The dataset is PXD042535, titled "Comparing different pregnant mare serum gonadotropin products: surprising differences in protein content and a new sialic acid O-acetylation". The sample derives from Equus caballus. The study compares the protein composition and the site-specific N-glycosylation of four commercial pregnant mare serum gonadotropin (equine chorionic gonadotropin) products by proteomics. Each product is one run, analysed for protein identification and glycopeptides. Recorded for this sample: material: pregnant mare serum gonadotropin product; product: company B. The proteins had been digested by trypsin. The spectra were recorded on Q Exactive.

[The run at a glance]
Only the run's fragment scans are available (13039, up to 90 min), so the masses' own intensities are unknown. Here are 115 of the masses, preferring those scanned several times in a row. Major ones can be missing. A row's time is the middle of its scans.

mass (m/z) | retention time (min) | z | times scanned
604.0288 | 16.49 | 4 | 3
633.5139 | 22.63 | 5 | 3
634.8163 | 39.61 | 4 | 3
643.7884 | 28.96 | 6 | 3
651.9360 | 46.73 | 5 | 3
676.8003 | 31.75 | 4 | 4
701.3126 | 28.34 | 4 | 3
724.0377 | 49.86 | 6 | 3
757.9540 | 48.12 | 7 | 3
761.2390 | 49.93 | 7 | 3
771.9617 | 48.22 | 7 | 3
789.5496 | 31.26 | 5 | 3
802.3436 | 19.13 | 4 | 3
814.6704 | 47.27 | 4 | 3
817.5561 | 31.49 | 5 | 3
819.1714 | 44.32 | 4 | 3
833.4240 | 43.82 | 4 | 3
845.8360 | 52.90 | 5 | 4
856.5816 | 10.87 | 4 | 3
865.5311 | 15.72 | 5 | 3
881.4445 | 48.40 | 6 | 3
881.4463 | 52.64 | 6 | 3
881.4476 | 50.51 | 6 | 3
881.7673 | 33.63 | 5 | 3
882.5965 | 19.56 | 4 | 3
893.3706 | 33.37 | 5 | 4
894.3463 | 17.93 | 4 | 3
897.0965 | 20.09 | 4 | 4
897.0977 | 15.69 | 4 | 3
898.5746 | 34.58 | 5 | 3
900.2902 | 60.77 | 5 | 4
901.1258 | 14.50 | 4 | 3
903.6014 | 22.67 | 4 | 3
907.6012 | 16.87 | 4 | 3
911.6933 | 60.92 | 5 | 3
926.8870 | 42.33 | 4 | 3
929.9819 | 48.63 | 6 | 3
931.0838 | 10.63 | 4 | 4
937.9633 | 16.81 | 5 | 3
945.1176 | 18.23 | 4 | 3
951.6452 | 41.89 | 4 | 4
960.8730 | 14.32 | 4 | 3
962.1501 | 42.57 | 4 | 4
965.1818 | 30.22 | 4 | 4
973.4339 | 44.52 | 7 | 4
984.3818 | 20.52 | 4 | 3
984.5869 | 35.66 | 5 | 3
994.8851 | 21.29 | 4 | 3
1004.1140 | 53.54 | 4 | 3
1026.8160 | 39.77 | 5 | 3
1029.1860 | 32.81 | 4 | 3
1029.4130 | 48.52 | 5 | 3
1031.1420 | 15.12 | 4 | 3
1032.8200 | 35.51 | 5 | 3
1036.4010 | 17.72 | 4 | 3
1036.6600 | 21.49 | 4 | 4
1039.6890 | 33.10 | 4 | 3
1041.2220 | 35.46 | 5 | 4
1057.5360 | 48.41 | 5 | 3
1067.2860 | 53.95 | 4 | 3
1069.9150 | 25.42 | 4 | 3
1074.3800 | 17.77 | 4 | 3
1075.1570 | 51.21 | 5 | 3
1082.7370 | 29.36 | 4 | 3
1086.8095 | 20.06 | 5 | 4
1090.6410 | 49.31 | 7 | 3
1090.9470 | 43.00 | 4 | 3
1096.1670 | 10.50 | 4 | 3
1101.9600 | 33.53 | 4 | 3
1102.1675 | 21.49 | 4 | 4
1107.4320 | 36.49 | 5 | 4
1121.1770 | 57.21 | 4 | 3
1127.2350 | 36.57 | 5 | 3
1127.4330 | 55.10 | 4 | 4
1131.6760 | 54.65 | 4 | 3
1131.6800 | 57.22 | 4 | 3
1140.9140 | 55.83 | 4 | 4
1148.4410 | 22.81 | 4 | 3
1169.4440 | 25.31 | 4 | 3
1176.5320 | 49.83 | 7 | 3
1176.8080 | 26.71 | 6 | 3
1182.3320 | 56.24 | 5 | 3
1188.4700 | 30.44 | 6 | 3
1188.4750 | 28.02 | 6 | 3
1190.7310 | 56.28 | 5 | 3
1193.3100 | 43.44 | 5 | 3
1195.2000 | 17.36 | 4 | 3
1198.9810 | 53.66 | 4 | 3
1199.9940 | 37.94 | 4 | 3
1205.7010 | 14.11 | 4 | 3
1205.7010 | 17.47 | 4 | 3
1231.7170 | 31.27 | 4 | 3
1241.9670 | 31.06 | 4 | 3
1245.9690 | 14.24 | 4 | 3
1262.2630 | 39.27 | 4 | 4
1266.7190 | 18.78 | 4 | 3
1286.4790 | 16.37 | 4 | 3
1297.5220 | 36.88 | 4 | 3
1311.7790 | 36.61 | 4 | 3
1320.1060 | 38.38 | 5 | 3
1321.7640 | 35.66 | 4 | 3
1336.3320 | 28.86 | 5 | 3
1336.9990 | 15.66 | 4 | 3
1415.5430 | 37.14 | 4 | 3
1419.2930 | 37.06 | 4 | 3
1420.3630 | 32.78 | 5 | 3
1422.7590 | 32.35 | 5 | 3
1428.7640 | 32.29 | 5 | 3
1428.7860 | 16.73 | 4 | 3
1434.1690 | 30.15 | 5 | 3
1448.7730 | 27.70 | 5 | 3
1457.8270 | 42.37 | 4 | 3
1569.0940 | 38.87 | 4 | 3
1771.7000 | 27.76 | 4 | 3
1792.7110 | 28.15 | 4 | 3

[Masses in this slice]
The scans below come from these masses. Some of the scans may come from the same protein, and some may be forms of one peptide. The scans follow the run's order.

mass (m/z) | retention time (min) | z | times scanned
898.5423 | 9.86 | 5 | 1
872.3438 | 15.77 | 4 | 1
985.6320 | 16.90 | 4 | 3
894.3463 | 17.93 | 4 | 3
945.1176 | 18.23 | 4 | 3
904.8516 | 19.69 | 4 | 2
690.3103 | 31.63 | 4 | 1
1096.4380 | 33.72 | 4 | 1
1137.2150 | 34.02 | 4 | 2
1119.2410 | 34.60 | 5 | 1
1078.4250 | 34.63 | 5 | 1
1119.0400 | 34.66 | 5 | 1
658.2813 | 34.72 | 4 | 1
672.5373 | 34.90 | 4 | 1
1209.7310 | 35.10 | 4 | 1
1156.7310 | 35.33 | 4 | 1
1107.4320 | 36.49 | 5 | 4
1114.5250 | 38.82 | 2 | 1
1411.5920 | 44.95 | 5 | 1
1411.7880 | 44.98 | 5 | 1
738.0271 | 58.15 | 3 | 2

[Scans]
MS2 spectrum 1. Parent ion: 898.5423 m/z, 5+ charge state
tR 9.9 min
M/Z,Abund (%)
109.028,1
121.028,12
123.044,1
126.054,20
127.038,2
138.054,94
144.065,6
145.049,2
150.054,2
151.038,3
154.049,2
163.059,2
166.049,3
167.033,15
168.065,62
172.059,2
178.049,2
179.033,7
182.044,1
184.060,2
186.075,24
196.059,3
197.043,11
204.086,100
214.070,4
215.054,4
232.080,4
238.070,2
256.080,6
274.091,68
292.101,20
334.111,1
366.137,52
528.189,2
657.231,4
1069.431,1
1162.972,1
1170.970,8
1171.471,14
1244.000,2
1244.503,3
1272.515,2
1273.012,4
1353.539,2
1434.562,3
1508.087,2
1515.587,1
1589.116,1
Annotation: none
Peptide: none found

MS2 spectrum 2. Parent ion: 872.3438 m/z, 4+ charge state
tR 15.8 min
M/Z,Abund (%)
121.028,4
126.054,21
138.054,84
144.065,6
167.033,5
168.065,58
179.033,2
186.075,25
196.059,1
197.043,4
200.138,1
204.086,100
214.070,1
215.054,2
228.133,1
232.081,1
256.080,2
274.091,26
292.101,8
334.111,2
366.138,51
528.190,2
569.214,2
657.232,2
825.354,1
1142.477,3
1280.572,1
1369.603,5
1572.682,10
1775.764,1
Annotation: none
Peptide: no peptide assigned

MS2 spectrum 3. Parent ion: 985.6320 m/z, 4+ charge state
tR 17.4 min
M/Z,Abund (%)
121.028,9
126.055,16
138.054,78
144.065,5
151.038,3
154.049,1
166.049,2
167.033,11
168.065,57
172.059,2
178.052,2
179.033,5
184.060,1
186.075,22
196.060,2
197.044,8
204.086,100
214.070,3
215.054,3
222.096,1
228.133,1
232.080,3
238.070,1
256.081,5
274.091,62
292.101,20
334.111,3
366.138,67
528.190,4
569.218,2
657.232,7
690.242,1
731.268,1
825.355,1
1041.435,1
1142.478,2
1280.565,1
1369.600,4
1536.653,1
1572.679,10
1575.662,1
Annotation: y7 at 825.355, y9 at 1041.435, y10 at 1142.478, b2 at 228.133, HexNAc fragment at 138.054, HexNAc fragment at 144.065, HexNAc-2H2O at 168.065, HexNAc-H2O at 186.075, HexNAc at 204.086, NeuAc-H2O at 274.091, NeuAc at 292.101, HexHexNAc at 366.138, Hex2HexNAc at 528.190, HexHexNAcNeuAc at 657.232, Y0 at 1369.600, Y1 at 1572.679
Peptide: N(HexNAc5Hex6NeuAc2)ITSESTC(cam)C(cam)VAK
Conf.: probable, 90%
Protein: Glycoprotein hormones alpha chain (CGA, P01220)

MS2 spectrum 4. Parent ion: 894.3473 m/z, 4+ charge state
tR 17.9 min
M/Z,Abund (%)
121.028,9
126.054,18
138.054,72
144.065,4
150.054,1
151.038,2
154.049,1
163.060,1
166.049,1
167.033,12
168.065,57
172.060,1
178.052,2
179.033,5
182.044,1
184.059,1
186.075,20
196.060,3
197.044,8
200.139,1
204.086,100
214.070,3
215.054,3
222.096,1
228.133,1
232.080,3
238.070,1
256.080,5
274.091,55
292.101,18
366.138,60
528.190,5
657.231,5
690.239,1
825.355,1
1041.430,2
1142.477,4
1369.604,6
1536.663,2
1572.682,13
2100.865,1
Annotation: y7 at 825.355, y9 at 1041.430, y10 at 1142.477, b2 at 228.133, a2 at 200.139, HexNAc fragment at 138.054, HexNAc fragment at 144.065, HexNAc-2H2O at 168.065, HexNAc-H2O at 186.075, HexNAc at 204.086, NeuAc-H2O at 274.091, NeuAc at 292.101, HexHexNAc at 366.138, Hex2HexNAc at 528.190, HexHexNAcNeuAc at 657.231, Y0 at 1369.604, Y1 at 1572.682
Peptide: N(HexNAc4Hex5NeuAc2)ITSESTC(cam)C(cam)VAK
Conf.: probable, 90%
Protein: Glycoprotein hormones alpha chain (CGA, P01220)

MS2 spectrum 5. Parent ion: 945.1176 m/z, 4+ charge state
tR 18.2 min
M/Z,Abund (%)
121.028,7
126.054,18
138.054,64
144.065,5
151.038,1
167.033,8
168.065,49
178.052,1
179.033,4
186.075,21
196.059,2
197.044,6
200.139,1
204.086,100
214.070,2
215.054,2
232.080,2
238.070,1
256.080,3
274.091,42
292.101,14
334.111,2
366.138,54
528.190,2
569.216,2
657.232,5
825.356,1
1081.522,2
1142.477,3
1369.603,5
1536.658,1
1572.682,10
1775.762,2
Annotation: none
Peptide: no confident match

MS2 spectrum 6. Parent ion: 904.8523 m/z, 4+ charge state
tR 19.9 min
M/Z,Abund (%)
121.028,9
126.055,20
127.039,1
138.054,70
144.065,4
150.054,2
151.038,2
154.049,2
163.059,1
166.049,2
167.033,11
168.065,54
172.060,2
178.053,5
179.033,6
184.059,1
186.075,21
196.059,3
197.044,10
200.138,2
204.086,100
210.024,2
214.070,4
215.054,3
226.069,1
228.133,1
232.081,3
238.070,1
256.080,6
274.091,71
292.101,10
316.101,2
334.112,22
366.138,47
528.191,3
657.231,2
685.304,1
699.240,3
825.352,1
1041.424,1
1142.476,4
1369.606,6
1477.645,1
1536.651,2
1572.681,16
Annotation: y7 at 825.352, y9 at 1041.424, y10 at 1142.476, b2 at 228.133, a2 at 200.138, HexNAc fragment at 138.054, HexNAc fragment at 144.065, HexNAc-2H2O at 168.065, HexNAc-H2O at 186.075, HexNAc at 204.086, NeuAc-H2O at 274.091, NeuAc at 292.101, HexHexNAc at 366.138, Hex2HexNAc at 528.191, HexHexNAcNeuAc at 657.231, Y0^2 at 685.304, Y0 at 1369.606, Y1 at 1572.681
Peptide: N(HexNAc5Hex4NeuAc2)ITSESTC(cam)C(cam)VAK at M+1
Conf.: probable, 90%
Protein: Glycoprotein hormones alpha chain (CGA, P01220)

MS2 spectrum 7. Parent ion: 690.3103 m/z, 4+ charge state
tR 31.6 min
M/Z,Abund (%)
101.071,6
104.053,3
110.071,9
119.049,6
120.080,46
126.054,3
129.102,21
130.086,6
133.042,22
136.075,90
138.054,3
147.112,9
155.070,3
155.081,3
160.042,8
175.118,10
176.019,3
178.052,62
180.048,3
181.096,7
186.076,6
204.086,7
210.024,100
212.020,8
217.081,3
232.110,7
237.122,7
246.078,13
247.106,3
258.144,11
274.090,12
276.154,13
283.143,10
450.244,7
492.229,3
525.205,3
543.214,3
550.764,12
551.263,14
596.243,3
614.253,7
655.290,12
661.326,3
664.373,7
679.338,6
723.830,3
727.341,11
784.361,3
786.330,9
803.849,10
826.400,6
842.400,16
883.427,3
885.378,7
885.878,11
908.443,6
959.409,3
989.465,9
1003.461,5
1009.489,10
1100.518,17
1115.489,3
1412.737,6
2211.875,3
Annotation: y1 at 175.118, y3 at 450.244, y5 at 664.373, y7 at 908.443, y8 at 1009.489, y12^2 at 723.830, y13^2 at 803.849, y14^2 at 885.378, b6 at 679.338, b7 at 842.400, b8 at 989.465, b6-18 at 661.326, immonium Q at 101.071, immonium H at 110.071, immonium F at 120.080, immonium C(cam) at 133.042, immonium Y at 136.075, y14^2 iso1 at 885.878
Peptide: KTYQASYFYC(cam)DANHTEDTIQFR
Conf.: probable, 90%
Protein: Lipocalin/cytosolic fatty-acid binding domain-containing protein (LOC100050100, A0A9L0RPN5)

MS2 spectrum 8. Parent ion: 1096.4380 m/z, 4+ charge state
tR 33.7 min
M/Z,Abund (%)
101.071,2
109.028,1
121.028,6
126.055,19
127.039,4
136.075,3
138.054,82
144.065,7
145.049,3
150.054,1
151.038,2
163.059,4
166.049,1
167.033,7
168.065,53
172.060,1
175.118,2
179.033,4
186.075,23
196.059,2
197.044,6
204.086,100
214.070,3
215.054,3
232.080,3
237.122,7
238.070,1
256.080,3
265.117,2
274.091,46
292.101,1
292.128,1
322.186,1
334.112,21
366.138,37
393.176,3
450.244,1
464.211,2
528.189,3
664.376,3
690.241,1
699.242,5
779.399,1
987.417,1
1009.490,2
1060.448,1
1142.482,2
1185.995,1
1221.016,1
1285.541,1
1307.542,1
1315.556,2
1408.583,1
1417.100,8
Annotation: y1 at 175.118, y2 at 322.186, y3 at 450.244, y5 at 664.376, y6 at 779.399, y8 at 1009.490, b2 at 265.117, b3 at 393.176, b4 at 464.211, a2 at 237.122, HexNAc fragment at 138.054, HexNAc fragment at 144.065, HexNAc-2H2O at 168.065, HexNAc-H2O at 186.075, HexNAc at 204.086, NeuAc-H2O at 274.091, NeuAc at 292.101, HexHexNAc at 366.138, Hex2HexNAc at 528.189, Y0^2 at 1315.556, Y1^2 at 1417.100, int(YQ) at 292.128, immonium Q at 101.071, immonium Y at 136.075
Peptide: TYQASYFYC(cam)DAN(HexNAc4Hex4NeuAc1)HTEDTIQFR at M+1
Conf.: probable, 90%
Protein: Lipocalin/cytosolic fatty-acid binding domain-containing protein (LOC100050100, A0A9L0RPN5)

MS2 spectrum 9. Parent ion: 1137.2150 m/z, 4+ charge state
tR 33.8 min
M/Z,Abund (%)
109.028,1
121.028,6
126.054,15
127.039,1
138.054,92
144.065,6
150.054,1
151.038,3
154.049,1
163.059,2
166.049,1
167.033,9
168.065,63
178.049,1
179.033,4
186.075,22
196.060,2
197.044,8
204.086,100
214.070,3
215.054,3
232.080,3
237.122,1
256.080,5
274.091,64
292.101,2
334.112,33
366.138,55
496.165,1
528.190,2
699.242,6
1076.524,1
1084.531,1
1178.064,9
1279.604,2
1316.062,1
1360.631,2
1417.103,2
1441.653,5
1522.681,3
Annotation: none
Peptide: no confident match

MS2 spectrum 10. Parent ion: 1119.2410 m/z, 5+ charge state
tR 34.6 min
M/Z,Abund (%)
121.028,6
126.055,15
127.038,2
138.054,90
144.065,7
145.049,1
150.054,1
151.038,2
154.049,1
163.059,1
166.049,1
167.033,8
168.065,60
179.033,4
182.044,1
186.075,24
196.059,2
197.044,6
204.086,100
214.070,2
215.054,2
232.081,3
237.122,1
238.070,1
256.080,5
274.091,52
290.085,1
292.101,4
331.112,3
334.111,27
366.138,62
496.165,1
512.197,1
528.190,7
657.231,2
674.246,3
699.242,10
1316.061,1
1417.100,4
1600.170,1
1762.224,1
Annotation: none
Peptide: no peptide assigned

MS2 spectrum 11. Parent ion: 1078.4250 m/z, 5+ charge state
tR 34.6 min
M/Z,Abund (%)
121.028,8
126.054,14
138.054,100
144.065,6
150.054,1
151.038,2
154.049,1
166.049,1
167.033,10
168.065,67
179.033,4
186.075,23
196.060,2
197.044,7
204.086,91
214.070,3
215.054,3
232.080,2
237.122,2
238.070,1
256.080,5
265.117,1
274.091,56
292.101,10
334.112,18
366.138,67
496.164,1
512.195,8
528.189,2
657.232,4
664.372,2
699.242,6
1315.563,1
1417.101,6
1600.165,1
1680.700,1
Annotation: none
Peptide: unidentified

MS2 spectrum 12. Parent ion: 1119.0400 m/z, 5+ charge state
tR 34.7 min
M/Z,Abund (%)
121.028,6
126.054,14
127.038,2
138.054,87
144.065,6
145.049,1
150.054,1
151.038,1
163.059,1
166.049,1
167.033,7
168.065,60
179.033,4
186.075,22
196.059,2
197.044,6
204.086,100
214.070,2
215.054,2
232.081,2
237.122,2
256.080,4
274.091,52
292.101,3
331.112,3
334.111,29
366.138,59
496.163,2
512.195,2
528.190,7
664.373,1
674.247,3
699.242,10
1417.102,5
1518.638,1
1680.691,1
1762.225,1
Annotation: none
Peptide: no reliable match

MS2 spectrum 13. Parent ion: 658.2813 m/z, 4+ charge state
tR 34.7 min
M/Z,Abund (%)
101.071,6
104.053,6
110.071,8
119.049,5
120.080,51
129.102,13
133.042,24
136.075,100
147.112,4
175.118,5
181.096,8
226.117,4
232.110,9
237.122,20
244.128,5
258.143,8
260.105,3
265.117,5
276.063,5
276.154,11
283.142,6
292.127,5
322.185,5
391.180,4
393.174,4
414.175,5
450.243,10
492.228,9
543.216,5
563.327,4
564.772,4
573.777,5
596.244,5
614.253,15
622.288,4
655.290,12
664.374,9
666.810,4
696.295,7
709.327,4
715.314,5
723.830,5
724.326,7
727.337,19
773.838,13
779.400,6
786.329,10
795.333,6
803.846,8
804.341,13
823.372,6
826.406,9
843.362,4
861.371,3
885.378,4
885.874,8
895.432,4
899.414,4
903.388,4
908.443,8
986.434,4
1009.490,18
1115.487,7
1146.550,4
Compared with scan 7, this peptide measures about 128.12 Da lighter. Recurring here: that scan's y1, y3, y5, y7, y8, y12^2, y13^2 and y14^2.
Annotation: y1 at 175.118, y2 at 322.185, y3 at 450.243, y4 at 563.327, y5 at 664.374, y6 at 779.400, y7 at 908.443, y8 at 1009.490, y9 at 1146.550, y9^2 at 573.777, y12^2 at 723.830, y13^2 at 803.846, y14^2 at 885.378, b2 at 265.117, b3 at 393.174, b7 at 861.371, y9-18^2 at 564.772, y10-17^2 at 622.288, y12-17^2 at 715.314, y13-17^2 at 795.333, b6-18 at 696.295, b7-18 at 843.362, a2 at 237.122, int(C(cam)D) at 276.063, int(YQ) at 292.127, immonium Q at 101.071, immonium H at 110.071, immonium F at 120.080, immonium C(cam) at 133.042, immonium Y at 136.075, y12^2 iso1 at 724.326, y13^2 iso1 at 804.341, y14^2 iso1 at 885.874
Peptide: TYQASYFYC(cam)DANHTEDTIQFR
Conf.: secure, 99%
Protein: Lipocalin/cytosolic fatty-acid binding domain-containing protein (LOC100050100, A0A9L0RPN5)

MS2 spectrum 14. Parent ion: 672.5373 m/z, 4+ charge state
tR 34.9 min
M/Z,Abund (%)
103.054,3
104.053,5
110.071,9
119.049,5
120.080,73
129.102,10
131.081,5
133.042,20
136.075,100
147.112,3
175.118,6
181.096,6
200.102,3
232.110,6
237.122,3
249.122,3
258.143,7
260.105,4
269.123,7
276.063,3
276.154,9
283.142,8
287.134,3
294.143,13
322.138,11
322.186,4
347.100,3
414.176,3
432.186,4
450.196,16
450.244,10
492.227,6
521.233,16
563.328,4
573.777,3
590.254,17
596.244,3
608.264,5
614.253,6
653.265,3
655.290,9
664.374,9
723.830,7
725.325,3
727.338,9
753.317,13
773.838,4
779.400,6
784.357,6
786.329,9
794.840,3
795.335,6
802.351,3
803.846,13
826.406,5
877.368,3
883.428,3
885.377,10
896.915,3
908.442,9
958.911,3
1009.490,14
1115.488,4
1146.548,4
Relative to scan 13, this peptide measures about 57.02 Da heavier. The peaks in common include scan 13's y6, y7, y8, y9, y9^2, y12^2, y13^2 and y14^2. Shifted by that mass: that scan's b2 to 322.138, b3 to 450.196.
Annotation: y1 at 175.118, y2 at 322.186, y3 at 450.244, y4 at 563.328, y5 at 664.374, y6 at 779.400, y7 at 908.442, y8 at 1009.490, y9 at 1146.548, y9^2 at 573.777, y12^2 at 723.830, y13^2 at 803.846, y14^2 at 885.377, y15^2 at 958.911, b2 at 322.138, b3 at 450.196, b4 at 521.233, b5 at 608.264, y13-18^2 at 794.840, y13-17^2 at 795.335, b3-18 at 432.186, b5-18 at 590.254, b6-18 at 753.317, a1 at 131.081, a2 at 294.143, int(QA) at 200.102, int(QAS-18) at 269.123, int(C(cam)D) at 276.063, int(QAS) at 287.134, int(C(cam)DA) at 347.100, immonium H at 110.071, immonium F at 120.080, immonium C(cam) at 133.042, immonium Y at 136.075
Peptide: (cam)-TYQASYFYC(cam)DANHTEDTIQFR
Conf.: favoured, 70%
Protein: Lipocalin/cytosolic fatty-acid binding domain-containing protein (LOC100050100, A0A9L0RPN5), if the peptide is right

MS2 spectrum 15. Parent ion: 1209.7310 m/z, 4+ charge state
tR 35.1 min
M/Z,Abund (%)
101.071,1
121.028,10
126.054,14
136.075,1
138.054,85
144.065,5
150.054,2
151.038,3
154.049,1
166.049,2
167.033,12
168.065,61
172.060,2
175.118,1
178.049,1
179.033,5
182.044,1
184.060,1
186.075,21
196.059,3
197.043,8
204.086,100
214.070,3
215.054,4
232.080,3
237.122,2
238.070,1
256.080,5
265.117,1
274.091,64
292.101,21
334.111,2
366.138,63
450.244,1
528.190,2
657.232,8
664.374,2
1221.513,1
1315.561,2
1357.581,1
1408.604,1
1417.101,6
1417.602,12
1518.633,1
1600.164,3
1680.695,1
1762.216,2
Annotation: y1 at 175.118, y3 at 450.244, y5 at 664.374, b2 at 265.117, a2 at 237.122, HexNAc fragment at 138.054, HexNAc fragment at 144.065, HexNAc-2H2O at 168.065, HexNAc-H2O at 186.075, HexNAc at 204.086, NeuAc-H2O at 274.091, NeuAc at 292.101, HexHexNAc at 366.138, Hex2HexNAc at 528.190, HexHexNAcNeuAc at 657.232, Y0^2 at 1315.561, Y1^2 at 1417.101, Y2^2 at 1518.633, Y4^2 at 1680.695, immonium Q at 101.071, immonium Y at 136.075, Y1^2 iso1 at 1417.602
Peptide: TYQASYFYC(cam)DAN(HexNAc4Hex5NeuAc2)HTEDTIQFR at M+1
Conf.: probable, 90%
Protein: Lipocalin/cytosolic fatty-acid binding domain-containing protein (LOC100050100, A0A9L0RPN5)

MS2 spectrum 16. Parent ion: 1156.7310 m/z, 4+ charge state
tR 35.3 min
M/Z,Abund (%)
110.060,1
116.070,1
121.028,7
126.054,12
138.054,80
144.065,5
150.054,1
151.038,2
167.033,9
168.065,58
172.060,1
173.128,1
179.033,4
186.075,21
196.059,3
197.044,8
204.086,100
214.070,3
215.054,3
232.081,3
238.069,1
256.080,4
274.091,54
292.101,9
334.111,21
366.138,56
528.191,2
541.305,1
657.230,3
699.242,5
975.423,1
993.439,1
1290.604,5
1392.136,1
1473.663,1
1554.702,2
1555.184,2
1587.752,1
Annotation: none
Peptide: unassigned

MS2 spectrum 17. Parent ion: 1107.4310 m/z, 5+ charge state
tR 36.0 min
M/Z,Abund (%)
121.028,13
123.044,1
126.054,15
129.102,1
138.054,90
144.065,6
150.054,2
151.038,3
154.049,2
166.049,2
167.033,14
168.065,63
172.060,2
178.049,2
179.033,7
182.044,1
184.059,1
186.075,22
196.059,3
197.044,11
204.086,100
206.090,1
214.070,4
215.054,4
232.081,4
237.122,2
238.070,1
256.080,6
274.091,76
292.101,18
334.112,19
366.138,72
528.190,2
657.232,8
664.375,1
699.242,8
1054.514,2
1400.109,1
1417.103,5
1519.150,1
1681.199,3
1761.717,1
Annotation: none
Peptide: unidentified

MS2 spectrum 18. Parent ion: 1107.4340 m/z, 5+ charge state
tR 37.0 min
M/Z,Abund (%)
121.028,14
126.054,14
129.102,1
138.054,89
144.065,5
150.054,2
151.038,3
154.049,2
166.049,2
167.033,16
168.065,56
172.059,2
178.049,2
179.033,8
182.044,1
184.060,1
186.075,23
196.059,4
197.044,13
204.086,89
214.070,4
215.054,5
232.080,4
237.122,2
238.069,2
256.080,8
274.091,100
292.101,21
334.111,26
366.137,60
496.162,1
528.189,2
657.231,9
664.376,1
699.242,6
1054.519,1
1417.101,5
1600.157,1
Annotation: none
Peptide: unknown

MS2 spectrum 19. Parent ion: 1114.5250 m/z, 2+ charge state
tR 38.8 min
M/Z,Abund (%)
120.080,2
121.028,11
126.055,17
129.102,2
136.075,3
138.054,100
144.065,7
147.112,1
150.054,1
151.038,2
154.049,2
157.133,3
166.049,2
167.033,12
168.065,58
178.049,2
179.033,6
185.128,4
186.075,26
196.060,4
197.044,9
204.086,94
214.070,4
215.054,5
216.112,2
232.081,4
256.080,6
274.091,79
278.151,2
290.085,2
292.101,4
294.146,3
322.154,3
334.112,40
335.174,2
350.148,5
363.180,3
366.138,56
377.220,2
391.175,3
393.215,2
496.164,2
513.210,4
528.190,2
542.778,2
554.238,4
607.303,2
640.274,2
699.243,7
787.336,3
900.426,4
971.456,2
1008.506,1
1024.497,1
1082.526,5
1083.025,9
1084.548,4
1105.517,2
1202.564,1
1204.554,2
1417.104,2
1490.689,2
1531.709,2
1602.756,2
Annotation: y1 at 147.112, y2 at 294.146, y3 at 393.215, y8 at 1024.497, y13 at 1490.689, b2 at 391.175, b3 at 554.238, b10 at 1204.554, y1-18 at 129.102, a1 at 216.112, a2 at 363.180, prec-64^2 at 1082.526, prec-18^2 at 1105.517, immonium F at 120.080, immonium Y at 136.075, prec-64^2 iso1 at 1083.025
Peptide: (cam)-WFYIAGASHNPEYLEVM(ox)K
Conf.: outside chance, 35%
Alternative assignments: (cam)-WFYIAGASHNP(ox)EYLEVMK, outside chance, 5%
Protein: Lipocalin/cytosolic fatty-acid binding domain-containing protein (LOC100050100, A0A9L0RPN5), if the peptide is right

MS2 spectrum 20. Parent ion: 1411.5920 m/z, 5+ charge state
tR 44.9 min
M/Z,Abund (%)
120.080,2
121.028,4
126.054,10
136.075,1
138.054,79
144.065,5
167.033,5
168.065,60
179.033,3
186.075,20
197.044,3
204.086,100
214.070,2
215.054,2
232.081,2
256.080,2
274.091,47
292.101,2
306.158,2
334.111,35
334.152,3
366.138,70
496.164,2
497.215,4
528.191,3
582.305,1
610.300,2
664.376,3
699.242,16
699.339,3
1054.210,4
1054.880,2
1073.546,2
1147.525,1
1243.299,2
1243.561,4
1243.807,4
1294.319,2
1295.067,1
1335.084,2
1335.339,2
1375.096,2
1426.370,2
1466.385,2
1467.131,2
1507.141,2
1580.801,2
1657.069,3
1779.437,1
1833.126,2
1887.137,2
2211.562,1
Annotation: none
Peptide: no peptide assigned

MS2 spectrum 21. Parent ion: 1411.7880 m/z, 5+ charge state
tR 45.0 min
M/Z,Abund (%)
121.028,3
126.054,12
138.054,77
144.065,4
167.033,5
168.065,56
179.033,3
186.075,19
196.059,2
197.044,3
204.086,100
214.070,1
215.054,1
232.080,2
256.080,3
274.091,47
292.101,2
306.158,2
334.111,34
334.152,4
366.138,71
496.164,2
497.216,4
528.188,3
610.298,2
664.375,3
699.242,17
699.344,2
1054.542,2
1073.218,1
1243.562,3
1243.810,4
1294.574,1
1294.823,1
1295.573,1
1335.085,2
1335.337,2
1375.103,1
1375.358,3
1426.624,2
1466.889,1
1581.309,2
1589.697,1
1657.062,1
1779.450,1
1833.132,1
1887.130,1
Annotation: none
Peptide: no confident match

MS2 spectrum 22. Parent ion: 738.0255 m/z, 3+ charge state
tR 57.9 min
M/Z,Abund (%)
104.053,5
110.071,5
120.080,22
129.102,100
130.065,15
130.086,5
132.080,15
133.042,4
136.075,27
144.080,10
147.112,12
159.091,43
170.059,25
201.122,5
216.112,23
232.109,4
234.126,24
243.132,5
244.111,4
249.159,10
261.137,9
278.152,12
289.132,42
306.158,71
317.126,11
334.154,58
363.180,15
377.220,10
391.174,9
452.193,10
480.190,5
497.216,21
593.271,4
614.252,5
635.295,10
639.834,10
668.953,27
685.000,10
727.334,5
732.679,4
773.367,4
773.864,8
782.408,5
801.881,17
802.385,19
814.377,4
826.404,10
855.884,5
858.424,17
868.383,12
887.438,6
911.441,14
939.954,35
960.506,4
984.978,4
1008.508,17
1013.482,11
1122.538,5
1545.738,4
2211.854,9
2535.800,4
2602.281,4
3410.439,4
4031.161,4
Annotation: y1 at 147.112, y2 at 278.152, y3 at 377.220, y6 at 782.408, y7 at 911.441, y8 at 1008.508, y9 at 1122.538, y14^2 at 801.881, y15^2 at 858.424, y16^2 at 939.954, y17^2 at 1013.482, b2 at 334.154, b3 at 497.216, y1-18 at 129.102, y1-17 at 130.086, a2 at 306.158, int(LE) at 243.132, immonium M at 104.053, immonium H at 110.071, immonium F at 120.080, immonium Y at 136.075, immonium W at 159.091, y14^2 iso1 at 802.385
Peptide: WFYIAGASH(cam)NPEYLEVMK
Conf.: favoured, 70%
Protein: Lipocalin/cytosolic fatty-acid binding domain-containing protein (LOC100050100, A0A9L0RPN5), if the peptide is right

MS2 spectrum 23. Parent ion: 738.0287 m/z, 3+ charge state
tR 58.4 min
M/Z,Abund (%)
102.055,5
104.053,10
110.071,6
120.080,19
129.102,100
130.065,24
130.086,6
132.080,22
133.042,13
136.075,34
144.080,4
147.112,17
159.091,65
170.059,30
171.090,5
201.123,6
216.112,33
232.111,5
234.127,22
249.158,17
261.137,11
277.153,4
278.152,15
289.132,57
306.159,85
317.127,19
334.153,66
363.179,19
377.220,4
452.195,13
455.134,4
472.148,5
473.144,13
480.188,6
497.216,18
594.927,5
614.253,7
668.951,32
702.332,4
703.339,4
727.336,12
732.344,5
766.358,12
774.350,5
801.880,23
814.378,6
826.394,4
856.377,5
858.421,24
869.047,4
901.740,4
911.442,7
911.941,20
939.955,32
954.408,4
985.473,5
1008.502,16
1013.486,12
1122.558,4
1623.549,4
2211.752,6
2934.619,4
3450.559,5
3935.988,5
Annotation: y1 at 147.112, y2 at 278.152, y3 at 377.220, y7 at 911.442, y8 at 1008.502, y11^2 at 702.332, y13^2 at 766.358, y14^2 at 801.880, y15^2 at 858.421, y16^2 at 939.955, y17^2 at 1013.486, b2 at 334.153, b3 at 497.216, y1-18 at 129.102, y1-17 at 130.086, a2 at 306.159, prec-17^3 at 732.344, int(YI-28) at 249.158, int(YI) at 277.153, immonium E at 102.055, immonium M at 104.053, immonium H at 110.071, immonium F at 120.080, immonium Y at 136.075, immonium W at 159.091
Peptide: WFYIAGASH(cam)NPEYLEVMK
Conf.: uncertain, 40%
Protein: Lipocalin/cytosolic fatty-acid binding domain-containing protein (LOC100050100, A0A9L0RPN5), if the peptide is right

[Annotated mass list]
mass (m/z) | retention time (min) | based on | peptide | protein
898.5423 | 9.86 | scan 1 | not assigned | -
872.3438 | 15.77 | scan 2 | not assigned | -
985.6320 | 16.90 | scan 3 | N(HexNAc5Hex6NeuAc2)ITSESTC(cam)C(cam)VAK | CGA
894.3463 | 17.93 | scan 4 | N(HexNAc4Hex5NeuAc2)ITSESTC(cam)C(cam)VAK | CGA
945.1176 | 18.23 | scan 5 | not assigned | -
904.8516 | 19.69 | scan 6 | N(HexNAc5Hex4NeuAc2)ITSESTC(cam)C(cam)VAK at M+1 | CGA
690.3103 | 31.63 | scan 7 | KTYQASYFYC(cam)DANHTEDTIQFR | Lipocalin/cytosolic fatty-acid binding domain-containing protein (A0A9L0RPN5)
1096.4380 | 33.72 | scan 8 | TYQASYFYC(cam)DAN(HexNAc4Hex4NeuAc1)HTEDTIQFR at M+1 | Lipocalin/cytosolic fatty-acid binding domain-containing protein (A0A9L0RPN5)
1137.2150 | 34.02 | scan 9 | not assigned | -
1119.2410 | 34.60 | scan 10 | not assigned | -
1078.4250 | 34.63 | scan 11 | not assigned | -
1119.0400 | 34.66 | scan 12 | not assigned | -
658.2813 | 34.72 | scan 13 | TYQASYFYC(cam)DANHTEDTIQFR | Lipocalin/cytosolic fatty-acid binding domain-containing protein (A0A9L0RPN5)
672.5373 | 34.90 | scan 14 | (cam)-TYQASYFYC(cam)DANHTEDTIQFR (uncertain) | Lipocalin/cytosolic fatty-acid binding domain-containing protein (A0A9L0RPN5), if the peptide is right
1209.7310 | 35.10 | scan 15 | TYQASYFYC(cam)DAN(HexNAc4Hex5NeuAc2)HTEDTIQFR at M+1 | Lipocalin/cytosolic fatty-acid binding domain-containing protein (A0A9L0RPN5)
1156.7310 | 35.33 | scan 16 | not assigned | -
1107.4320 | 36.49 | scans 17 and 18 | not assigned | -
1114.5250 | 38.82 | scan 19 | (cam)-WFYIAGASHNPEYLEVM(ox)K (only a guess) | Lipocalin/cytosolic fatty-acid binding domain-containing protein (A0A9L0RPN5), if the peptide is right
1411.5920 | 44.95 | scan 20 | not assigned | -
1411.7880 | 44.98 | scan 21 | not assigned | -
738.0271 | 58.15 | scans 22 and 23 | WFYIAGASH(cam)NPEYLEVMK (uncertain) | Lipocalin/cytosolic fatty-acid binding domain-containing protein (A0A9L0RPN5), if the peptide is right

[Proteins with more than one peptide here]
- Scans 7, 8, 13 and 15: 2 peptides of Lipocalin/cytosolic fatty-acid binding domain-containing protein (LOC100050100, A0A9L0RPN5). These scans cover residues 60-81 of its 201 residues. Scans 14, 19, 22 and 23 may belong here too.